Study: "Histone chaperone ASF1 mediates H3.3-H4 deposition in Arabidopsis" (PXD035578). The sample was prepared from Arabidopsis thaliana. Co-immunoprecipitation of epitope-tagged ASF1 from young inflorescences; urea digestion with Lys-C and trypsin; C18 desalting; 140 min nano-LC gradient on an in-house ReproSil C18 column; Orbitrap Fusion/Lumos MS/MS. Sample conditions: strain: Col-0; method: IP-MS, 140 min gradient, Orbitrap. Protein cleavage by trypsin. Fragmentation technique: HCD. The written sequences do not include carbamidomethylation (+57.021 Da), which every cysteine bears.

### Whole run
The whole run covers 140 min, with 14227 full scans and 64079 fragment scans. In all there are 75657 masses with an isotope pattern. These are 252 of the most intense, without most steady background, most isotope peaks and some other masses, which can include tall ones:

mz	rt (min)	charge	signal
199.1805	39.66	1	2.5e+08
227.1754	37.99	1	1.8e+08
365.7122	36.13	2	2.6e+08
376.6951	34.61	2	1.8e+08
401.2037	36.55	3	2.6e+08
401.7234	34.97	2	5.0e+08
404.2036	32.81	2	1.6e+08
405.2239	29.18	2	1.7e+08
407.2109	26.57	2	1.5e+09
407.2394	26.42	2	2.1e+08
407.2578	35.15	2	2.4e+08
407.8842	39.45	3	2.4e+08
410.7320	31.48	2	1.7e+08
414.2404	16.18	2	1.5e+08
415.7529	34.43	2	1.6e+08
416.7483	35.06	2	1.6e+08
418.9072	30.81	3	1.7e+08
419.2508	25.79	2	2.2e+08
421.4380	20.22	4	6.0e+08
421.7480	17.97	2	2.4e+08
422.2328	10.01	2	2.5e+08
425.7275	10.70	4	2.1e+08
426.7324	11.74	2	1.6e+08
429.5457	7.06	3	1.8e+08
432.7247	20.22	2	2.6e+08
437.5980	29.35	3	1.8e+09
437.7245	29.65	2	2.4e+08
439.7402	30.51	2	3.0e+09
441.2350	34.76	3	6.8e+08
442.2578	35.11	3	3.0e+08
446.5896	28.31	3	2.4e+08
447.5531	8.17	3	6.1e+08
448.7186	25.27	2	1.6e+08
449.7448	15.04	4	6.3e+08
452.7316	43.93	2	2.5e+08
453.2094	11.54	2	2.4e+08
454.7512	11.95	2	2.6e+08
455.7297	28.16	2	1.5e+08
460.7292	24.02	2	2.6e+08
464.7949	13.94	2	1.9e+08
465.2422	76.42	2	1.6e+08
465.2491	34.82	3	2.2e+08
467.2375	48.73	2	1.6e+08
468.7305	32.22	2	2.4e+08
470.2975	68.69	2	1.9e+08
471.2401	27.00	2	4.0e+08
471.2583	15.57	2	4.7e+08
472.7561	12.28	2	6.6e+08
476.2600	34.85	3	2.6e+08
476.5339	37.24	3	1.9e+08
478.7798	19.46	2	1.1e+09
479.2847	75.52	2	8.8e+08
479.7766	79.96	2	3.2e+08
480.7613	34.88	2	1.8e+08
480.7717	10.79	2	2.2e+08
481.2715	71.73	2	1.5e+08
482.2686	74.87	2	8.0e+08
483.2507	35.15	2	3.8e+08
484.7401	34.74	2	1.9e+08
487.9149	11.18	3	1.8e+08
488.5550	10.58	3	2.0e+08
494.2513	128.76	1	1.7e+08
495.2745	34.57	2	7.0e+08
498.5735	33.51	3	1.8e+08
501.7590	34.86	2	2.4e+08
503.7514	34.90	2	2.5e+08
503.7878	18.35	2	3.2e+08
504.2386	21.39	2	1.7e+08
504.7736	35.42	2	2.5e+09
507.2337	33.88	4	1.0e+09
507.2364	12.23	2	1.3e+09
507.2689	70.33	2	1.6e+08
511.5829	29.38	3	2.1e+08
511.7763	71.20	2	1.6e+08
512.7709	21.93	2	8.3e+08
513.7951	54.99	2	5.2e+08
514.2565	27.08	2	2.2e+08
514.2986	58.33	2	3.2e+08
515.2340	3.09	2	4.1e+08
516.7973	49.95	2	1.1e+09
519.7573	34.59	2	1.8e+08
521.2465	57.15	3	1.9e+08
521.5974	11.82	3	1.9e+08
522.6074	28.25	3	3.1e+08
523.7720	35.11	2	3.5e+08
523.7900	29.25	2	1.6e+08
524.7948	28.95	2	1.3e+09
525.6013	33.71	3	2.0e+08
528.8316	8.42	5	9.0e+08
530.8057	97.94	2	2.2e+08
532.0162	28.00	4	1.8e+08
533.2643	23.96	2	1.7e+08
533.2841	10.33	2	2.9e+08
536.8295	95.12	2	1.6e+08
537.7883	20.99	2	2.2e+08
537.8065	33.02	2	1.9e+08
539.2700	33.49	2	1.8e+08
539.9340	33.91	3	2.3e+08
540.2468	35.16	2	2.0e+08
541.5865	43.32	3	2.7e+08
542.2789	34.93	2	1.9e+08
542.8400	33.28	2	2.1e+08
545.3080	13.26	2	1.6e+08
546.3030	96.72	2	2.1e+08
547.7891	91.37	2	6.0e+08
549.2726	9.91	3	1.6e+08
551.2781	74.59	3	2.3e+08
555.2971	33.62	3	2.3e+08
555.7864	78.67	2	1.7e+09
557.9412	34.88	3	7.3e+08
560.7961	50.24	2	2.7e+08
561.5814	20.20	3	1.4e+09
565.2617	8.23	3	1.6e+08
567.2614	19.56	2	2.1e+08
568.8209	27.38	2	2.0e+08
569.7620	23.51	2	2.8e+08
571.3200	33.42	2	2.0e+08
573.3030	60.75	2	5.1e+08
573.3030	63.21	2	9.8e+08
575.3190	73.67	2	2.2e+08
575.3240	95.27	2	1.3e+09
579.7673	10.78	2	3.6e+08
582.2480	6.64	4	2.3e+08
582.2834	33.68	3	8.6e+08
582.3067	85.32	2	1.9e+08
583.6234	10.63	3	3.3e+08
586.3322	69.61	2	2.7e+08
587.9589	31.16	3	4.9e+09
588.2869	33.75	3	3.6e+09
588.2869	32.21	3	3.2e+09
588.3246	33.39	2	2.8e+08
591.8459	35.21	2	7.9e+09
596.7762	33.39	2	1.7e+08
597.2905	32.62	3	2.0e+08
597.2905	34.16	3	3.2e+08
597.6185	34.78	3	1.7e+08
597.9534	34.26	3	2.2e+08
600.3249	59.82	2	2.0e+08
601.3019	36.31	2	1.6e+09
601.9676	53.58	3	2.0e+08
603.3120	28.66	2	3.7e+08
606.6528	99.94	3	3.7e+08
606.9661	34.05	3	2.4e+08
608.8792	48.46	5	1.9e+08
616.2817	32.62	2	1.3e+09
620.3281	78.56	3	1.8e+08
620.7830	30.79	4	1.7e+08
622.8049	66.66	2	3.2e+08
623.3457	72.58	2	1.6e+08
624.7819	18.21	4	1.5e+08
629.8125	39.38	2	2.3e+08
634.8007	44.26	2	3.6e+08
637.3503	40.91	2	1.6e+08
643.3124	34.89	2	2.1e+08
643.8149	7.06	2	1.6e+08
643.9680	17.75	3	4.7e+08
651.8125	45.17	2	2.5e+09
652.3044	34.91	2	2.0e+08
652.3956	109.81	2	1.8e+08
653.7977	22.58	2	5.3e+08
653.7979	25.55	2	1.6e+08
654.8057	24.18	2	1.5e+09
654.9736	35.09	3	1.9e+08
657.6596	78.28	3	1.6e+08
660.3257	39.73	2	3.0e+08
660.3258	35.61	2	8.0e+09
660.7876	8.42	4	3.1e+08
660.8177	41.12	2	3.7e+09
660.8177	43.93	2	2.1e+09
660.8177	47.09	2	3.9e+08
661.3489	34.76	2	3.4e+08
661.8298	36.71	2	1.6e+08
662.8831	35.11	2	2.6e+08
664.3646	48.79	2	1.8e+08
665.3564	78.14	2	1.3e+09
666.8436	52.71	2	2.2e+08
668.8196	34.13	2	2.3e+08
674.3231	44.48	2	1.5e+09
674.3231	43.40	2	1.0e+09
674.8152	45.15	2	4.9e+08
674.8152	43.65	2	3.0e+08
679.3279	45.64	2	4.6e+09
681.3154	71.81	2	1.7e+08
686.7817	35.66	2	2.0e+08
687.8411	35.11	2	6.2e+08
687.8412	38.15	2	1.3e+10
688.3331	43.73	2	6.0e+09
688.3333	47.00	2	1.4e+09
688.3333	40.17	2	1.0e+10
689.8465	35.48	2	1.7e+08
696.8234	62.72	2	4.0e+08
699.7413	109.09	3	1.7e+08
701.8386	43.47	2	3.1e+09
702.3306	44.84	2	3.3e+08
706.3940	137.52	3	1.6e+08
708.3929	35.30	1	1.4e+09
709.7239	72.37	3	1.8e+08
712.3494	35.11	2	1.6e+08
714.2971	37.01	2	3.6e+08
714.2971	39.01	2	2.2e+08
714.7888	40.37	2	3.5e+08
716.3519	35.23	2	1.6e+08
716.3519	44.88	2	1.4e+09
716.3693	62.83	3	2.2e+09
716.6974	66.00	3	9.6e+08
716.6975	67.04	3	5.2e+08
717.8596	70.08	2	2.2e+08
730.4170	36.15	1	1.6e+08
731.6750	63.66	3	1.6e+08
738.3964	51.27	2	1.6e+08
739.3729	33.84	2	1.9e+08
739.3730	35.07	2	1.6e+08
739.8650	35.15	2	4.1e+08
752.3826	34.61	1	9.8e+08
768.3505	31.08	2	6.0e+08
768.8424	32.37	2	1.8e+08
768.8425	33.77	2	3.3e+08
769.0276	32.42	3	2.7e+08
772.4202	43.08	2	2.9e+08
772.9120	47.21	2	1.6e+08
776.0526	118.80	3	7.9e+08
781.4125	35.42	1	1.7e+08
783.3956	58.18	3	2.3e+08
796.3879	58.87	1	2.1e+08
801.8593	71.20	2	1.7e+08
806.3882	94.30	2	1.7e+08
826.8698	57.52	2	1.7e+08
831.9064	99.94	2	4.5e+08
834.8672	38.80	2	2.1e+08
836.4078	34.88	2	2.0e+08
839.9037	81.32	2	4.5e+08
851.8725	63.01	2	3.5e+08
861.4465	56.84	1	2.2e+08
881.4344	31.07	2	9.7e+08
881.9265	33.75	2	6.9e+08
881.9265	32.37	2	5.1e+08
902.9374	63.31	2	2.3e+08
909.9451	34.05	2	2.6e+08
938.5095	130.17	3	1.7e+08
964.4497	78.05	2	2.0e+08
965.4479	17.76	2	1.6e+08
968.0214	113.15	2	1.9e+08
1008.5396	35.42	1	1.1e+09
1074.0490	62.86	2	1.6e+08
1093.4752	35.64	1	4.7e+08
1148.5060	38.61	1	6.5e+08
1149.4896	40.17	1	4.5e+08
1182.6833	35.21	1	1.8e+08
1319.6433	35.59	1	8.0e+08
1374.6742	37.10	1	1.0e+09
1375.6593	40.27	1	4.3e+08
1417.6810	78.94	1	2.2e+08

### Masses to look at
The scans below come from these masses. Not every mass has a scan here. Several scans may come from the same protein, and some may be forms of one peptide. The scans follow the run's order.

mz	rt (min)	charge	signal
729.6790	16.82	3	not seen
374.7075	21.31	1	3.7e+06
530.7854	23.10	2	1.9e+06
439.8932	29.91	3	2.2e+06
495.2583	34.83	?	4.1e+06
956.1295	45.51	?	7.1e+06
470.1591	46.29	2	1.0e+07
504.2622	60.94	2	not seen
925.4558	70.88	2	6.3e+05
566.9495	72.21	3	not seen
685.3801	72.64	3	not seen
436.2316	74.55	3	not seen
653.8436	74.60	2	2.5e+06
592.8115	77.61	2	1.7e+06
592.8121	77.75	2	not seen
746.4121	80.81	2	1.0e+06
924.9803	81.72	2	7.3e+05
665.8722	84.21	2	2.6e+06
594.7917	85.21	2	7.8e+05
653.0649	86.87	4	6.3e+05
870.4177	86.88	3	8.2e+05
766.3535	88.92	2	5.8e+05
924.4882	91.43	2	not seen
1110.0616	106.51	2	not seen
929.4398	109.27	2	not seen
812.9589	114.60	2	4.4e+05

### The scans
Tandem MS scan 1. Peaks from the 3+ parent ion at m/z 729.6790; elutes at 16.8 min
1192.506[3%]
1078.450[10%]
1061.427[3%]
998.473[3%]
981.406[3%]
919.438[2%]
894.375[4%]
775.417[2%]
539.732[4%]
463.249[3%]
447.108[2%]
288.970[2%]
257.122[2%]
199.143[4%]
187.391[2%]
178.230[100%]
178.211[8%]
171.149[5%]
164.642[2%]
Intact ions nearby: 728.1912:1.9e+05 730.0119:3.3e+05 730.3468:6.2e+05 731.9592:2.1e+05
Peak labels: y3+ +CRK = 463.25, y7+ = 894.38, y8+ +S = 981.41, y9+ +P = 1078.45, y9++ = 539.73, y10+ +N = 1192.51, b2+ +VV = 199.14, y9-NH3+ = 1061.43, a2+ = 171.15
Ranked matches:
1. VVGQQQQNINPSSNDDCRK, probability 90%

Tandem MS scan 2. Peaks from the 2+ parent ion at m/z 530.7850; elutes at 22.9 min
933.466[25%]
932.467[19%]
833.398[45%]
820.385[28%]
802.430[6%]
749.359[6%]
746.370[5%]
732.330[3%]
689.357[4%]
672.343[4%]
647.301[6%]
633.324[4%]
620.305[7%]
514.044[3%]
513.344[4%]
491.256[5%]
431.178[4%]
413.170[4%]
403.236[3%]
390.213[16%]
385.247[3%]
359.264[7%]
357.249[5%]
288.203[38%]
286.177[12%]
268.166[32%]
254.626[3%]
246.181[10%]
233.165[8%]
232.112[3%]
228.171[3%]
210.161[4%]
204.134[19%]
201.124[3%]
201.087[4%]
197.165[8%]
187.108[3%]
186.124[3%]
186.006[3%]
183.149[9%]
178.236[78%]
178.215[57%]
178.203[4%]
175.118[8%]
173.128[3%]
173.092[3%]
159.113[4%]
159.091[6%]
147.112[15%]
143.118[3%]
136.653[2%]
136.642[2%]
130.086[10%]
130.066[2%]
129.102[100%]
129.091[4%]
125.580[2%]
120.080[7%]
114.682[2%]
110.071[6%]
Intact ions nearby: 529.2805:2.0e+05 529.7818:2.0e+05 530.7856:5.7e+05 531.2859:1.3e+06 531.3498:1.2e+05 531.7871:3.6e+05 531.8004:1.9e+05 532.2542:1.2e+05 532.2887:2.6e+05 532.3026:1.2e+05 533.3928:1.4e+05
Peak labels: y1+ +R = 175.12, y2+ +L = 288.20, y3+ +D = 403.24, y5+ +DE = 647.30, y6+ +V = 746.37, y7+ +S = 833.40, y8+ +V = 932.47, b2+ +KV = 228.17, b2-H2O+ = 210.16
Ranked matches:
1. KVSVDEDLR, probability 99%

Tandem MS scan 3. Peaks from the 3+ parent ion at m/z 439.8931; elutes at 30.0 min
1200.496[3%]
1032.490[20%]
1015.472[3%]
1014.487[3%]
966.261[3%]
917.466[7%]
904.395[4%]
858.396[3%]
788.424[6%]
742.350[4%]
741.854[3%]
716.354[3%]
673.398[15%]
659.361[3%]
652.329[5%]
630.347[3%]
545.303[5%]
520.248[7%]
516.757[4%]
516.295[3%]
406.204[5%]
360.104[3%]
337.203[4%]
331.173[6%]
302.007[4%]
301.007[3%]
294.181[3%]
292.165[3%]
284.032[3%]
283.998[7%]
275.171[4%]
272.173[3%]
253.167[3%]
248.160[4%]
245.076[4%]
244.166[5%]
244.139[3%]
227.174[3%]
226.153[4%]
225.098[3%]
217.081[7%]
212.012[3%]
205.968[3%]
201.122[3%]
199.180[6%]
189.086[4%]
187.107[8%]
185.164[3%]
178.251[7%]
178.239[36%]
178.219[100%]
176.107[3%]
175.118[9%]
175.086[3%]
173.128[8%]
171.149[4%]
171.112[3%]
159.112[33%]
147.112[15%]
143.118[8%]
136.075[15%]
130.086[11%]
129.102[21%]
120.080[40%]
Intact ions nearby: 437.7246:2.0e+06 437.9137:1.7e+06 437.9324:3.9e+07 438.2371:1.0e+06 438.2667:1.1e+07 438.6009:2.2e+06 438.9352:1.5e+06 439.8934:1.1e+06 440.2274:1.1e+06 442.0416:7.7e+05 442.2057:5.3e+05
Peak labels: y1+ +K = 147.11, y3+ +GA = 275.17, y6+ +LRE = 673.40, y6++ = 337.20, y7+ +D = 788.42, y8+ +E = 917.47, y9+ +D = 1032.49, b2+ +VS = 187.11, y1-H2O+ = 129.10, y1-NH3+ = 130.09, y2-NH3+ = 201.12, y9-H2O+ = 1014.49, y9-NH3+ = 1015.47, a2+ = 159.11, internal-DED = 360.10
Ranked matches:
1. VSVDEDLREGAK, probability 99%

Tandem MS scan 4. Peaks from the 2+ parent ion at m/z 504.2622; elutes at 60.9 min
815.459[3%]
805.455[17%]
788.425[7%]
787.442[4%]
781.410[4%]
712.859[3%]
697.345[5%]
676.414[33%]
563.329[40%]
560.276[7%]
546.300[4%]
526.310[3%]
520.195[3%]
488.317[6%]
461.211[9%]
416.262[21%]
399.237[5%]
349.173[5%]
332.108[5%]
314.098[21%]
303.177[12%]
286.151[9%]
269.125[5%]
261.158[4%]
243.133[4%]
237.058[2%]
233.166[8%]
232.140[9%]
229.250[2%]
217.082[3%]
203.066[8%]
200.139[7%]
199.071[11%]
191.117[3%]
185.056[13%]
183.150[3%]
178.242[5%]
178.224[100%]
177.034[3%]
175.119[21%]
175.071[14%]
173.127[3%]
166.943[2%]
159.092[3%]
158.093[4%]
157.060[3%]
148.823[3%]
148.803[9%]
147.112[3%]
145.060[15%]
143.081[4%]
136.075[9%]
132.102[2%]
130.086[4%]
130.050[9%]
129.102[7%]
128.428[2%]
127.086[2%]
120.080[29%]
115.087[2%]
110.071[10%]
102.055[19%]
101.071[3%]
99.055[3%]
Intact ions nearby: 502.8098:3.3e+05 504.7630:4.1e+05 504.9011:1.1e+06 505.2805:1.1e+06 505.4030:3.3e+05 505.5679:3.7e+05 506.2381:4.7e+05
Peak labels: y1+ +R = 175.12, y2+ +Q = 303.18, y3+ +L = 416.26, y4+ +F = 563.33, y5+ +L = 676.41, y6+ +E = 805.46, b2+ +DS = 203.07, b3+ +E = 332.11, y1-NH3+ = 158.09, y2-NH3+ = 286.15, y3-NH3+ = 399.24, y4-NH3+ = 546.30, y6-H2O+ = 787.44, y6-NH3+ = 788.43, b2-H2O+ = 185.06, b3-H2O+ = 314.10, a2+ = 175.07, internal-SE-H2O = 199.07, internal-SE = 217.08, internal-LF-CO = 233.17, internal-EL = 243.13, internal-LF = 261.16, Q immonium = 101.07, E immonium = 102.06, F immonium = 120.08
Ranked matches:
1. DSELFLQR, probability 99%

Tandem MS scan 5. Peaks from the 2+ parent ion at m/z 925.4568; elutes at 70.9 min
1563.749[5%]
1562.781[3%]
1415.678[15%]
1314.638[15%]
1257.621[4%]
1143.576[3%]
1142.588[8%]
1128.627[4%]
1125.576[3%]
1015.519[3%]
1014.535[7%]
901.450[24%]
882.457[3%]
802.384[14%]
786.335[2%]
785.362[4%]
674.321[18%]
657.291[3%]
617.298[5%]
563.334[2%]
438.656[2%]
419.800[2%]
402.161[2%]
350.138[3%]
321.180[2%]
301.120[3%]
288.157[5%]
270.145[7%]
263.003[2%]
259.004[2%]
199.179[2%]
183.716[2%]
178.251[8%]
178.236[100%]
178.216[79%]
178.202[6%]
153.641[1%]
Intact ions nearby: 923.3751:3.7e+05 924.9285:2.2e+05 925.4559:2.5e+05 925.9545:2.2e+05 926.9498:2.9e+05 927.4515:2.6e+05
Peak labels: y6+ = 617.30, y7+ +G = 674.32, y8+ +Q = 802.38, y9+ +V = 901.45, y10+ +I = 1014.54, y11+ +Q = 1142.59, y12+ +D = 1257.62, y13+ +G = 1314.64, y14+ +T = 1415.68, y15+ +F = 1562.78, b3+ +SSI = 288.16, y7-NH3+ = 657.29, y8-NH3+ = 785.36, y11-NH3+ = 1125.58, b3-H2O+ = 270.15, internal-TGDQ = 402.16
Ranked matches:
1. SSIFTGDQIVQGPGNSSR, probability 99%

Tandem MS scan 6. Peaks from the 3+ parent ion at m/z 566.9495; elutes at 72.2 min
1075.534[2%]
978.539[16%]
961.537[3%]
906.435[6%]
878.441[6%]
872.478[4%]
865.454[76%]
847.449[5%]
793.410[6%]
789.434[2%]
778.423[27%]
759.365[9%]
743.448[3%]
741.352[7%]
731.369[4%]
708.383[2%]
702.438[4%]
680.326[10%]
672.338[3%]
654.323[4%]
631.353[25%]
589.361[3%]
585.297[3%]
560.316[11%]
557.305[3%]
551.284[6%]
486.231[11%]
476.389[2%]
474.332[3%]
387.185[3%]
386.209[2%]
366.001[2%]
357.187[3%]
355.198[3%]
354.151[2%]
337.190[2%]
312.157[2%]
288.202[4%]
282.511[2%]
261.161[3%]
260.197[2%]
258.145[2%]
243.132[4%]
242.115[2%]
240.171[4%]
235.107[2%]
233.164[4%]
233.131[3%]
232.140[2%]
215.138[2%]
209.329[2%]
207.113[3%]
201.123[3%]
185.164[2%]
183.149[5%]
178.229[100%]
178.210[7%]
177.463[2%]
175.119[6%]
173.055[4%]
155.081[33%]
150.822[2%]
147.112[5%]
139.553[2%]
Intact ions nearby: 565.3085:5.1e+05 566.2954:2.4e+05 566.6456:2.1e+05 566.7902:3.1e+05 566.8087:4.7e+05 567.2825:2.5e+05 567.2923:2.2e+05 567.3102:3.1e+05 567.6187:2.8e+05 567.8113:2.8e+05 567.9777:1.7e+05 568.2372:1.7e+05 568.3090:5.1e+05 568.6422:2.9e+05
Peak labels: y1+ +K = 147.11, y4+ +FQE = 551.28, y5+ +E = 680.33, y6+ +I = 793.41, b3+ +RAE = 357.19, b4+ +E = 486.23, b5+ +V = 585.30, b6+ +S = 672.34, b7+ +S = 759.37, b8+ +F = 906.44, y2-H2O+ = 258.15, y3-H2O+ = 386.21, y3-NH3+ = 387.19, b4-NH3++ = 235.11, b6-H2O+ = 654.32, b7-H2O+ = 741.35, a5+ = 557.31, a7+ = 731.37, a8+ = 878.44
Ranked matches:
1. RAEEVSSFIEFQEK, probability 99%
Probable co-eluting peptide: GPISFASQLGR (2+, m/z 566.81): b2+ = 155.08, y1+ = 175.12, y2+ = 232.14, b4+ = 355.20, y5+ = 560.32, y6+ = 631.35, y7+ = 778.42, y8+ = 865.45, y9+ = 978.54

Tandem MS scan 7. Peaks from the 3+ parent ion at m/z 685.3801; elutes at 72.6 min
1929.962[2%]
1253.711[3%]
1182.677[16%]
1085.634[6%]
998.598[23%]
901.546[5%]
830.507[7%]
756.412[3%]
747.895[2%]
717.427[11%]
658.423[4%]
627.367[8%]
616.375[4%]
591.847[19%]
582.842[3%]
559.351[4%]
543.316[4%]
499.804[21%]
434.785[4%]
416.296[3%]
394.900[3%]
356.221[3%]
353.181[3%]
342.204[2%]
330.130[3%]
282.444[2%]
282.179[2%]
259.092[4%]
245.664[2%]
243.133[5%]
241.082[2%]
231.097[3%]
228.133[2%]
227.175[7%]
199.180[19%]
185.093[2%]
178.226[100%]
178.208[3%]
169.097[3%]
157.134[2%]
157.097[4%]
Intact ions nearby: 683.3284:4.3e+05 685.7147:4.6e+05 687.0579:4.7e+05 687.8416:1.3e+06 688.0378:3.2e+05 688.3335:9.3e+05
Peak labels: nothing assigned
Ranked matches: no reliable match

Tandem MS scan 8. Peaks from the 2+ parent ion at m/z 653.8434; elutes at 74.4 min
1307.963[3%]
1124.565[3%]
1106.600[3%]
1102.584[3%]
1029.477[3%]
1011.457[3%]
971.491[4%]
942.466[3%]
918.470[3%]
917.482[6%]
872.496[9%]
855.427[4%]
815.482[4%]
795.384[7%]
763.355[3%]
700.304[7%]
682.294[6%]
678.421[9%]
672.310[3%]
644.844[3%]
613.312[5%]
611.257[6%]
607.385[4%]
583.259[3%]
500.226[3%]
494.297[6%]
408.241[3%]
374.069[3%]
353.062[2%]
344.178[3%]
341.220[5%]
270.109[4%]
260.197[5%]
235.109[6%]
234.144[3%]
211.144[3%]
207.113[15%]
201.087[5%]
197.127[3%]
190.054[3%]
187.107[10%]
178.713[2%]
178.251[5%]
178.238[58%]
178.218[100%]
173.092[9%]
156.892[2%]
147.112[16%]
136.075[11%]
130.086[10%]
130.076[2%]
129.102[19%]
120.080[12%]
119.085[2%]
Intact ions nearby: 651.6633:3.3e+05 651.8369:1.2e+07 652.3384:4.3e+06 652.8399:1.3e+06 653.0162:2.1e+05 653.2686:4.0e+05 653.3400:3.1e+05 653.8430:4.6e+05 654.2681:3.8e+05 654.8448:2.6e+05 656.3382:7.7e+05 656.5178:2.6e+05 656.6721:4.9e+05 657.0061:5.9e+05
Peak labels: y1+ +K = 147.11, y2+ +I = 260.20, y4+ +FS = 494.30, y5+ +I = 607.39, y6+ +A = 678.42, y7+ +H = 815.48, y7++ = 408.24, y8+ +G = 872.50, y10+ +SF = 1106.60, b2+ +EA = 201.09, b7+ = 700.30, y1-H2O+ = 129.10, y1-NH3+ = 130.09, b3-H2O+ = 270.11, b6-H2O+ = 611.26, b7-H2O+ = 682.29, b8-H2O+ = 795.38, b10-H2O+ = 1029.48, a2+ = 173.09, a7+ = 672.31, prec-H2O++ = 644.84, F immonium = 120.08
Ranked matches:
1. EASFGHAIFSIK, probability 99%

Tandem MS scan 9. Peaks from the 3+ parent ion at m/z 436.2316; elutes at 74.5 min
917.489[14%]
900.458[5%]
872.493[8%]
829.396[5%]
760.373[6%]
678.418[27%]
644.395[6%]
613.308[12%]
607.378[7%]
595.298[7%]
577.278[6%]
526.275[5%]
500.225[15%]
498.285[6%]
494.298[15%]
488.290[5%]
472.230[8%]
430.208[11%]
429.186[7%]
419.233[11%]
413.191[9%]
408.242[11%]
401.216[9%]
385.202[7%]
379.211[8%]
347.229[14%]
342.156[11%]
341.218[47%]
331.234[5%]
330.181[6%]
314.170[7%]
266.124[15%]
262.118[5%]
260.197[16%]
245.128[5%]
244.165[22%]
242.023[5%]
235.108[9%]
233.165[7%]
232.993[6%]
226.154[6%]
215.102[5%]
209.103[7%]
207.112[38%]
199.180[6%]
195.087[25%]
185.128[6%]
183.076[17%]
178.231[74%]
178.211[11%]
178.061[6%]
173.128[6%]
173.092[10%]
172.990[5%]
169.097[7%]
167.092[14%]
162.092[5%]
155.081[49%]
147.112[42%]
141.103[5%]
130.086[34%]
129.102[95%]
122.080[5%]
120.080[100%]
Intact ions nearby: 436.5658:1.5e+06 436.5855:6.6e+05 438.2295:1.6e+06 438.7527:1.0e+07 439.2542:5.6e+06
The same neutral mass as scan 8, at another charge and at about the same time. Shared peaks include scan 8's y1+, y2+, y4+, y5+, y6+, y7++ and y8+.
Peak labels: y1+ +K = 147.11, y2+ +I = 260.20, y3+ +S = 347.23, y4+ +F = 494.30, y5+ +I = 607.38, y6+ +A = 678.42, y7++ +H = 408.24, y8+ +G = 872.49, y1-H2O+ = 129.10, y1-NH3+ = 130.09, b2-H2O+ = 183.08, a2+ = 173.09, internal-GHA = 266.12, internal-FGH = 342.16, internal-GHAI = 379.21, internal-FGHA = 413.19, internal-SFGH = 429.19, F immonium = 120.08
Ranked matches:
1. EASFGHAIFSIK, probability 99%

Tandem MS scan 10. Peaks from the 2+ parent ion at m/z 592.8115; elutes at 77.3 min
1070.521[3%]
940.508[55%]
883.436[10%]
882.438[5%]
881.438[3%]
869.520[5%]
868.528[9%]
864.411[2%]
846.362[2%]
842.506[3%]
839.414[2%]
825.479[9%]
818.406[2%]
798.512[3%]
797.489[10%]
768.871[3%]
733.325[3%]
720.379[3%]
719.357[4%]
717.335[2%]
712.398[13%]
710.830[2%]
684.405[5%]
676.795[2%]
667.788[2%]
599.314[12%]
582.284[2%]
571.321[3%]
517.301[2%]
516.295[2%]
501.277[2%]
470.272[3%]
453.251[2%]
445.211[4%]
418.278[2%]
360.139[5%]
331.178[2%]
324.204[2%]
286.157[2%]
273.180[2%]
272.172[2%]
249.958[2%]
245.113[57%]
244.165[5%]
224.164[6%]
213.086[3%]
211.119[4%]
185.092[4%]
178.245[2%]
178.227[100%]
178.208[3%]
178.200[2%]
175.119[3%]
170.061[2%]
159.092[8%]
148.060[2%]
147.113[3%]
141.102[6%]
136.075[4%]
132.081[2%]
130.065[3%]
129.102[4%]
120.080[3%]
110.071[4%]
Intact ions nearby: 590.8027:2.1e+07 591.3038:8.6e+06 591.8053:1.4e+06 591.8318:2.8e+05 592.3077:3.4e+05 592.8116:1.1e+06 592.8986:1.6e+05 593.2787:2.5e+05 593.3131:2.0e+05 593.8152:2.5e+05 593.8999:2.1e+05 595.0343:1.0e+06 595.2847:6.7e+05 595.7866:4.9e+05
Peak labels: y1+ +E = 148.06, y2+ +P = 245.11, y3+ +D = 360.14, b4+ = 470.27, b5+ +E = 599.31, b6+ +L = 712.40, b7+ +L = 825.48, b8+ +D = 940.51, b2-NH3+ = 211.12, b3-NH3+ = 324.20, b5-NH3+ = 582.28, a5+ = 571.32, a6+ = 684.41, a7+ = 797.49
Ranked matches:
1. ARIEELLDPE, probability 99%

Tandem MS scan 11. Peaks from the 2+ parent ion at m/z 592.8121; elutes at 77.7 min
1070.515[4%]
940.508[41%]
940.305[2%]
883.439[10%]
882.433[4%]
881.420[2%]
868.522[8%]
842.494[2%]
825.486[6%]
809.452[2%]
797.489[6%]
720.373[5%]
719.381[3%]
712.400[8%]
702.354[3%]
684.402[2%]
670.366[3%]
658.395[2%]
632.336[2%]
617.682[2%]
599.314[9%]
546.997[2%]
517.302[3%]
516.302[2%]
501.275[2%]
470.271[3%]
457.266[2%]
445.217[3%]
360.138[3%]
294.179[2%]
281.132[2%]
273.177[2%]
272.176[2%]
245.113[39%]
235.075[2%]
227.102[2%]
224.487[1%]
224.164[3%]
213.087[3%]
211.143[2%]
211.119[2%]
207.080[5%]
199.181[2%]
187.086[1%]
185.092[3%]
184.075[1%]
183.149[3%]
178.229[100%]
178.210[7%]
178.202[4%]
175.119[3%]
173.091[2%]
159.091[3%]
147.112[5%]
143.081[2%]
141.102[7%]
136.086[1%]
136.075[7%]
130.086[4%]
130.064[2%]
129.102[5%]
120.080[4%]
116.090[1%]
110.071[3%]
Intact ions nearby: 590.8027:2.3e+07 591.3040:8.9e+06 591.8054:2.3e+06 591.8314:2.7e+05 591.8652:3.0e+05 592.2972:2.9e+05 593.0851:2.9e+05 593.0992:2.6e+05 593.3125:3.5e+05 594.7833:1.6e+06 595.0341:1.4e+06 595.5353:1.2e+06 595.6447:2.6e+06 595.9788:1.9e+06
The same precursor as scan 10 and at about the same time. Shared peaks include scan 10's b4+, b5+, b6+, b7+, b8+, y2+ and y3+.
Peak labels: y2+ +PE = 245.11, y3+ +D = 360.14, b4+ = 470.27, b5+ +E = 599.31, b6+ +L = 712.40, b7+ +L = 825.49, b8+ +D = 940.51, y2-H2O+ = 227.10, b2-NH3+ = 211.12, a6+ = 684.40, a7+ = 797.49
Ranked matches:
1. ARIEELLDPE, probability 99%

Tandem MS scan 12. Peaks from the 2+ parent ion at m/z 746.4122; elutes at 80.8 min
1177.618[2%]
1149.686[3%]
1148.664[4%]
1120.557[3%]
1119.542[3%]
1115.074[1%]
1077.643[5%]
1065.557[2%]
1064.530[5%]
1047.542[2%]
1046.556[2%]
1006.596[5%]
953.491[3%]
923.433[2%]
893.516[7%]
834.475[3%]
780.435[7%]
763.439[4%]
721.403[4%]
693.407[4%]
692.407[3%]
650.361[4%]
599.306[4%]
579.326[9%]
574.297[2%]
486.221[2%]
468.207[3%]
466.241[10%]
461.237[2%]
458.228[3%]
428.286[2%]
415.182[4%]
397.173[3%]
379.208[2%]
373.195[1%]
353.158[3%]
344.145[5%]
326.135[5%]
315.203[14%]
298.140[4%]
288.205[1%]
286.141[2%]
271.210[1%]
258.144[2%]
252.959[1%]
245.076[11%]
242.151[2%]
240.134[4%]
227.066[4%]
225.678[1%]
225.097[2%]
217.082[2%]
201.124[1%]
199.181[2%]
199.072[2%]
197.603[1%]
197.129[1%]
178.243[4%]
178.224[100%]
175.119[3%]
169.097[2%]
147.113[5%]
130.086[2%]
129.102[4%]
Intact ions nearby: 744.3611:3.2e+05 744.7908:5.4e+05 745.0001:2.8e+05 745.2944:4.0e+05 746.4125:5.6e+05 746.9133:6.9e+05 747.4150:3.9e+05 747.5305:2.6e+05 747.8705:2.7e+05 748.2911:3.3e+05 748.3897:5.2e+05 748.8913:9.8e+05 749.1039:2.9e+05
Peak labels: y1+ +K = 147.11, y3+ +PA = 315.20, y4+ +I = 428.29, y6+ +HQ = 693.41, y7+ +S = 780.44, y8+ +L = 893.52, y9+ +L = 1006.60, y10+ +A = 1077.64, y11+ +A = 1148.66, b2+ +ED = 245.08, b3+ +V = 344.15, b4+ +A = 415.18, b5+ +A = 486.22, b6+ +L = 599.31, b10+ = 1064.53, b11+ +I = 1177.62, y1-H2O+ = 129.10, y1-NH3+ = 130.09, y2-NH3+ = 201.12, b2-H2O+ = 227.07, b3-H2O+ = 326.14, b4-H2O+ = 397.17, b5-H2O+ = 468.21, a2+ = 217.08, a5+ = 458.23, internal-VAA = 242.15, internal-DVA = 286.14, internal-SHQ = 353.16, internal-HQI = 379.21, internal-LSHQ = 466.24
Ranked matches:
1. EDVAALLSHQIPAK, probability 99%

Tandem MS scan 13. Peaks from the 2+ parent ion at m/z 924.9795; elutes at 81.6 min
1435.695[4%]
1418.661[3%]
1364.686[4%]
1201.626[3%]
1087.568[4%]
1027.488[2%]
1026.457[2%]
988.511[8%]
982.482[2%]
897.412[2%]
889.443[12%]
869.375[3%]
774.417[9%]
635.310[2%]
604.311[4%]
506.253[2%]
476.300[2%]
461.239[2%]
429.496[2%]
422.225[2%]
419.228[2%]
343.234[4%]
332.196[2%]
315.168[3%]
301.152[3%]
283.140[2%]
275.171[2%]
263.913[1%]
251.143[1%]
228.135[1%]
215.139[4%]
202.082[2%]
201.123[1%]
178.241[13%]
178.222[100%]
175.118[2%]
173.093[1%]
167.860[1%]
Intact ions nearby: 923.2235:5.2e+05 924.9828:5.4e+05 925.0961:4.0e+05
Peak labels: y3+ +PVK = 343.23, y5+ +CT = 604.31, y7+ +GI = 774.42, y8+ +N[Deamidated] = 889.44, y9+ +V = 988.51, y10+ +V = 1087.57, y11+ +N = 1201.63, y12+ +Y = 1364.69, b3+ +VSN = 301.15, b3-H2O+ = 283.14, internal-SNI = 315.17
Ranked matches:
1. VSNIAYNVVN[Deamidated]GICTPVK, probability 99%

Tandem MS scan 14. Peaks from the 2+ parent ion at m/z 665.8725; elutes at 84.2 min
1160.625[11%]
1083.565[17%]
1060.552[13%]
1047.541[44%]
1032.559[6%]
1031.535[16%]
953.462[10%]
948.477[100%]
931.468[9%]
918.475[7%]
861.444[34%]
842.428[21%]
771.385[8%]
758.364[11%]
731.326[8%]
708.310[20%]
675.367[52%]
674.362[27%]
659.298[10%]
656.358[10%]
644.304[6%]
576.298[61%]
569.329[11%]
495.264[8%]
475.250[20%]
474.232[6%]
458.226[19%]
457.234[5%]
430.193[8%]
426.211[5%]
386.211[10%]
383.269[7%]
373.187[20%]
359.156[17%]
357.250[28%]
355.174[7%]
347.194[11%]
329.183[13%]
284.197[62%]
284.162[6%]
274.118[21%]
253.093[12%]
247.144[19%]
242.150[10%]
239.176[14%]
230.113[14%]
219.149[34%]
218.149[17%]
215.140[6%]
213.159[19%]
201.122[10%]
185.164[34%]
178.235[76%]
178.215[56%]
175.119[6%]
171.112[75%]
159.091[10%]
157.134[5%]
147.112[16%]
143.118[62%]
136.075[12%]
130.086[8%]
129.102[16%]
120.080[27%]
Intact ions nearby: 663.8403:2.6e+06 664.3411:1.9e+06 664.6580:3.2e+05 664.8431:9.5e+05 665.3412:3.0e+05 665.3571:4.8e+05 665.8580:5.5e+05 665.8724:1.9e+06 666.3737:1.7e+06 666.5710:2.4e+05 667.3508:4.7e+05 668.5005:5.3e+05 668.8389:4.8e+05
Peak labels: y1+ +K = 147.11, y2+ +A = 218.15, y3+ +E = 347.19, y4+ +Q = 475.25, y5+ +T = 576.30, y6+ +V = 675.37, y7+ +W = 861.44, y8+ +S = 948.48, y9+ +V = 1047.54, y10+ +I = 1160.63, b2+ +AV = 171.11, b3+ +I = 284.20, y1-H2O+ = 129.10, y1-NH3+ = 130.09, y2-NH3+ = 201.12, y3-H2O+ = 329.18, y4-NH3+ = 458.23, a2+ = 143.12, internal-VI-CO = 185.16, internal-VI = 213.16, internal-TQ = 230.11, internal-SW = 274.12, internal-VSW-H2O = 355.17, internal-TQE = 359.16, internal-VSW = 373.19, internal-TQEA = 430.19, internal-SWVT = 474.23, W immonium = 159.09
Ranked matches:
1. AVIVSWVTQEAK, probability 99%

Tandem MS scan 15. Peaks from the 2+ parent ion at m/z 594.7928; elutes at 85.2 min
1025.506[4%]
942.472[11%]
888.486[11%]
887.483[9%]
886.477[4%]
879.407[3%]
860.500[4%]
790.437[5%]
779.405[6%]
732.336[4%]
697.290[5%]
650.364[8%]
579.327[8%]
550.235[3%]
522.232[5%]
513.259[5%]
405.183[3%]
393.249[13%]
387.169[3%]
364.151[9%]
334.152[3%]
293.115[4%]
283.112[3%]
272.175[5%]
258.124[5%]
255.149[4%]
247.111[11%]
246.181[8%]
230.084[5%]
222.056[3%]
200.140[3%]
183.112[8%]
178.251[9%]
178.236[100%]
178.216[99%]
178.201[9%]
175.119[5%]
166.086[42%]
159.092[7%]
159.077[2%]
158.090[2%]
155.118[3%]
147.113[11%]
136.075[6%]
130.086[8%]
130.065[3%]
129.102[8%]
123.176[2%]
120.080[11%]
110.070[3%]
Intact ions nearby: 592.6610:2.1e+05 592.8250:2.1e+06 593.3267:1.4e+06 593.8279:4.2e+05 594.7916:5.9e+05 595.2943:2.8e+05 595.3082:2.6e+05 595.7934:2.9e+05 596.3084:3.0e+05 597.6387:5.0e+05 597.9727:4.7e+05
Peak labels: y1+ +K = 147.11, y2+ +V = 246.18, y3+ +F = 393.25, y4+ +W = 579.33, y5+ +A = 650.36, y6+ +E = 779.41, y7+ +Y = 942.47, b2+ +VM[Oxidation] = 247.11, y1-H2O+ = 129.10, y1-NH3+ = 130.09, y8-CH4SO+ = 1025.51, b2-CH4SO+ = 183.11, b6-CH4SO+ = 732.34, b7-CH4SO+ = 879.41, internal-YEA = 364.15, F immonium = 120.08, Y immonium = 136.08, W immonium = 159.09
Ranked matches:
1. VM[Oxidation]YEAWFVK, probability 99%

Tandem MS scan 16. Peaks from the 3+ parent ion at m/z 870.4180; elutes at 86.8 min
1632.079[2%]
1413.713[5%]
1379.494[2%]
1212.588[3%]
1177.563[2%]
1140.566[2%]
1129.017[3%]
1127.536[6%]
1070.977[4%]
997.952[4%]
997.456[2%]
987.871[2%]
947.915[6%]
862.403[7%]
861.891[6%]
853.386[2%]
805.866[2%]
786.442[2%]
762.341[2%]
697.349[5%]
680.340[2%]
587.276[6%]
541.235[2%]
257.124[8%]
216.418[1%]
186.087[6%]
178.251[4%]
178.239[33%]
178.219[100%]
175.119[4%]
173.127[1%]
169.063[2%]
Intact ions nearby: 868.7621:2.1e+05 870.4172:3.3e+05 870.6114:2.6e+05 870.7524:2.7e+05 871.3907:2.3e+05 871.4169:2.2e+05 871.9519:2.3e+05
Peak labels: y1+ +R = 175.12, y5+ = 697.35, y9++ = 587.28, y14++ = 861.89, y16++ +GD = 947.92, y17++ +V = 997.46, y18++ +F = 1070.98, y19++ +L = 1127.54, y21++ +AV = 1212.59, b2+ +GQ = 186.09, b3+ +A = 257.12, y14-NH3++ = 853.39, b2-NH3+ = 169.06, y17++ M+1 = 997.95
Ranked matches:
1. GQAVLFVGDISYADTYPDHDNRR, probability 90%

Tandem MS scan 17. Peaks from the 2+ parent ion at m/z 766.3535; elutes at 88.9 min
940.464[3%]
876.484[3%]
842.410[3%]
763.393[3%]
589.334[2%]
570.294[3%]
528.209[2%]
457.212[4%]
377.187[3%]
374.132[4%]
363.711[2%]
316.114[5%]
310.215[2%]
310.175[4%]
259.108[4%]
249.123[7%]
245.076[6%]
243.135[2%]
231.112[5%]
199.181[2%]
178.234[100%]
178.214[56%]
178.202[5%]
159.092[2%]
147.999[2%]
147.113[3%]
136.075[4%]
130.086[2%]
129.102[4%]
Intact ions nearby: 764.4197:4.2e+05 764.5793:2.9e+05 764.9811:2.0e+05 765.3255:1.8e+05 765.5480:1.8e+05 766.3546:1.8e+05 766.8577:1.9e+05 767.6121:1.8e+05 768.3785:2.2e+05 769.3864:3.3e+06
Peak labels: y1+ +K = 147.11, y2+ +Y = 310.18, y3+ +M[Oxidation] = 457.21, y4+ +L = 570.29, y1-H2O+ = 129.10, y1-NH3+ = 130.09, y6-CH4SO+ = 763.39, y7-CH4SO+ = 876.48, b2-H2O+ = 259.11, b3-H2O+ = 374.13, a2+ = 249.12, Y immonium = 136.08
Ranked matches:
1. EFDEALEQLM[Oxidation]YK, probability 90%

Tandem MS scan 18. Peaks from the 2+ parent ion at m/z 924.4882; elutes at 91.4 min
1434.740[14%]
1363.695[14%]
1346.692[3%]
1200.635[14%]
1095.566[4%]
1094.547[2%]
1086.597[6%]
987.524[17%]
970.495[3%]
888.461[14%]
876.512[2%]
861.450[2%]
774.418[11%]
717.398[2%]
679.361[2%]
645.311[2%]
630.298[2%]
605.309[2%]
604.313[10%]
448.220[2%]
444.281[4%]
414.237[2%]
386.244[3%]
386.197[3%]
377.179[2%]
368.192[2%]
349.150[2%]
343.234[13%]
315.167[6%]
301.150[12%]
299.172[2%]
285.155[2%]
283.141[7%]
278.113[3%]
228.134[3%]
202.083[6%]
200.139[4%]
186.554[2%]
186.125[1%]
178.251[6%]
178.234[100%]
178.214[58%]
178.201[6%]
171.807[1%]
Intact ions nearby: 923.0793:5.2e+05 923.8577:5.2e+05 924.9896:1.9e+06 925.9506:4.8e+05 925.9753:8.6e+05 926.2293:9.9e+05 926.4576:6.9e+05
Against scan 13, this peptide measures about 0.98 Da lighter. Shared peaks include scan 13's b3+, y3+, y5+ and y7+. Moved by the same mass: that scan's y8+ to 888.46, y9+ to 987.52, y10+ to 1086.60, y11+ to 1200.64, y12+ to 1363.70.
Peak labels: y3+ +PVK = 343.23, y4+ +T = 444.28, y5+ +C = 604.31, y6+ +I = 717.40, y7+ +G = 774.42, y8+ +N = 888.46, y9+ +V = 987.52, y10+ +V = 1086.60, y11+ +N = 1200.64, y12+ +Y = 1363.70, y13+ +A = 1434.74, b3+ +VSN = 301.15, b4+ +I = 414.24, b8+ = 861.45, y9-NH3+ = 970.50, y12-NH3+ = 1346.69, b3-H2O+ = 283.14, internal-NGI = 285.16, internal-NIA = 299.17, internal-SNI = 315.17, internal-AYN = 349.15, internal-YNV = 377.18, internal-AYNV = 448.22
Ranked matches:
1. VSNIAYNVVNGICTPVK, probability 99%

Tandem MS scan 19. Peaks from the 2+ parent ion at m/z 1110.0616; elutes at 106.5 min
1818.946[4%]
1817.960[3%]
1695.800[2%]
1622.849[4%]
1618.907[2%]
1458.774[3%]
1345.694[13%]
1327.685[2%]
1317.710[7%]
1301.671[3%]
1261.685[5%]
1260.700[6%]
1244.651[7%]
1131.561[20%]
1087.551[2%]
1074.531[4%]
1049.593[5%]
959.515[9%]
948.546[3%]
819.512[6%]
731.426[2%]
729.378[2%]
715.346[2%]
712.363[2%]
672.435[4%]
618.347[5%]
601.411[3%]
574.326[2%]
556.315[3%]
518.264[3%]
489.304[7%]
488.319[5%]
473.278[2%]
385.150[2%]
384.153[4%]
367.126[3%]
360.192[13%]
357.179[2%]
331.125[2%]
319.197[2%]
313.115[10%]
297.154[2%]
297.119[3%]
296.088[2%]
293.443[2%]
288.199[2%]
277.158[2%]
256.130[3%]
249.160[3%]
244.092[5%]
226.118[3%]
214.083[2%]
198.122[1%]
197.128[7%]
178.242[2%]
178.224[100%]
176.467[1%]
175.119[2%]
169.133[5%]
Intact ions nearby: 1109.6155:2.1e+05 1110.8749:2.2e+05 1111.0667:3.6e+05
Peak labels: y3+ +ATK = 319.20, y5+ +GL = 489.30, y6+ +E = 618.35, y7+ +I = 731.43, y10+ +GGN = 959.52, y11+ +D = 1074.53, y12+ +G = 1131.56, y13+ +I = 1244.65, y14+ +T = 1345.69, y15+ +I = 1458.77, y18+ +PVY = 1817.96, b2+ +DQ = 244.09, b3+ +S = 331.13, y14-H2O+ = 1327.69, b3-H2O+ = 313.12, b4-H2O+ = 384.15, internal-SAP = 256.13, internal-NIE = 357.18, internal-PVY = 360.19, internal-PVYI = 473.28, internal-PVYIT = 574.33
Ranked matches:
1. DQSAPVYITIGDGGNIEGLATK, probability 99%

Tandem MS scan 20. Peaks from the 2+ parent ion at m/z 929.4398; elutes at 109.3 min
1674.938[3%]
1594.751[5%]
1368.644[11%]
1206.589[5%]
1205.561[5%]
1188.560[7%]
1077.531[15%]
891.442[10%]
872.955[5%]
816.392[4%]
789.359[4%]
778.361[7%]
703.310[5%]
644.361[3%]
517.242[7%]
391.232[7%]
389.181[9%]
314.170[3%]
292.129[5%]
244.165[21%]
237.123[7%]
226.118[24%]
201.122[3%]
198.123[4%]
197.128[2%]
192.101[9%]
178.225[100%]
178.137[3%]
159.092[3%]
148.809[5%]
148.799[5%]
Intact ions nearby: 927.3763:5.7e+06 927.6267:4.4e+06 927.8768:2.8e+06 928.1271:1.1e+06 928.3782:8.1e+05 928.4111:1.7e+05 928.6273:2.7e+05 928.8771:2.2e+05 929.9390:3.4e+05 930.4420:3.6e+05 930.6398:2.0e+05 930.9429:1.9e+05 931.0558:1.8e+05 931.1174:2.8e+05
Peak labels: y2+ +PK = 244.17, y3+ +F = 391.23, y6+ +EEE = 778.36, y7+ +L = 891.44, y8+ +W = 1077.53, y10+ +YQ = 1368.64, y9-NH3+ = 1188.56, a2+ = 237.12, internal-PQY = 389.18, internal-PQYQ = 517.24, W immonium = 159.09
Ranked matches:
1. YTPQYQWLEEEFPK, probability 99%

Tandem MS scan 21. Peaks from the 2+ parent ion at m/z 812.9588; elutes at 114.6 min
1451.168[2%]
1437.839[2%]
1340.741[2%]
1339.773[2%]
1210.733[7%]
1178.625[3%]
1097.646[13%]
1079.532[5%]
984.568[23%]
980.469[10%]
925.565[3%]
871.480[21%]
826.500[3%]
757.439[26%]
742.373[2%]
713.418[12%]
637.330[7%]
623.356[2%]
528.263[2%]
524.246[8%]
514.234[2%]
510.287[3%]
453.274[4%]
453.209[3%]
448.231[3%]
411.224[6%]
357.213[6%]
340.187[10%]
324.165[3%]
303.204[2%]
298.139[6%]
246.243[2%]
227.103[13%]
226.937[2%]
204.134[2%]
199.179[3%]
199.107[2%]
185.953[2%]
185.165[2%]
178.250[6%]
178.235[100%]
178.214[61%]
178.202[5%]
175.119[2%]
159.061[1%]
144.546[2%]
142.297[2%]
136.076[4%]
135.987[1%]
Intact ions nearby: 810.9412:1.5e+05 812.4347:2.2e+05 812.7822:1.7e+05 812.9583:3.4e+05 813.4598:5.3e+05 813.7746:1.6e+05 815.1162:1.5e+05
Peak labels: y1+ +R = 175.12, y3+ +IC = 448.23, y6+ +PVL = 757.44, y7+ +N = 871.48, y8+ +L = 984.57, y9+ +L = 1097.65, y10+ +L = 1210.73, y11+ +E = 1339.77, b5+ = 528.26, internal-PEL = 340.19
Ranked matches:
1. TSPELLLNPVLICR, probability 99%

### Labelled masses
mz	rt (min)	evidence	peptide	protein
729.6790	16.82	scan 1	VVGQQQQNINPSSNDDCRK	SGS3
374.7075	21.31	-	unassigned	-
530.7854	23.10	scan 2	KVSVDEDLR	At1g10490
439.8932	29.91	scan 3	VSVDEDLREGAK	At1g10490
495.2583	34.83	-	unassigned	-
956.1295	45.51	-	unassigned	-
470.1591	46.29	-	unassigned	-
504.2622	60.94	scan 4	DSELFLQR	At1g10490 (or a close relative)
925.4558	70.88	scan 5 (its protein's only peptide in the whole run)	SSIFTGDQIVQGPGNSSR	HUA2 (rests on one peptide)
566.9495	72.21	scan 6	RAEEVSSFIEFQEK	SGS3
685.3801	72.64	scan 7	unassigned	-
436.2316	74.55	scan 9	EASFGHAIFSIK	PAP10
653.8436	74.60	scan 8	EASFGHAIFSIK	PAP10
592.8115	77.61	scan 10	ARIEELLDPE	At1g10490
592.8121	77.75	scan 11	ARIEELLDPE	At1g10490
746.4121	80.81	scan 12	EDVAALLSHQIPAK	hypothetical protein (A0A7G2EGL1)
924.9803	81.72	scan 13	VSNIAYNVVN[Deamidated]GICTPVK	PAP10
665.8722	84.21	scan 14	AVIVSWVTQEAK	PAP10
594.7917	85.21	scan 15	VM[Oxidation]YEAWFVK	PAP10
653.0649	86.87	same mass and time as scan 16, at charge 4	GQAVLFVGDISYADTYPDHDNRR	PAP10
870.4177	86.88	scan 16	GQAVLFVGDISYADTYPDHDNRR	PAP10
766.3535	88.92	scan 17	EFDEALEQLM[Oxidation]YK	SGS3
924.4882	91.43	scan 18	VSNIAYNVVNGICTPVK	PAP10
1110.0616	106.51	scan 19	DQSAPVYITIGDGGNIEGLATK	PAP10
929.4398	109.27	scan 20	YTPQYQWLEEEFPK	PAP10
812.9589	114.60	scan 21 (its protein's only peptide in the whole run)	TSPELLLNPVLICR	ARPC4 (rests on one peptide)

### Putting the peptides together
- Scans 1, 6 and 17: 3 peptides of Protein SUPPRESSOR OF GENE SILENCING 3 (SGS3, Q9LDX1). These scans cover residues 537-569 and 606-617 of its 625 residues.
- Scans 2, 3, 4, 10 and 11: 4 peptides of RNA cytidine acetyltransferase 1 (At1g10490, Q9XIK4). These scans cover residues 511-518, 934-946 and 954-963 of its 1028 residues. 1 of the peptides could also come from a close relative.
- Scans 8, 9, 13, 14, 15, 16, 18, 19 and 20: 7 peptides of Purple acid phosphatase 10 (PAP10, Q9SIV9). These scans cover residues 73-84, 188-210, 291-304, 337-345, 365-403 and 416-427 of its 468 residues.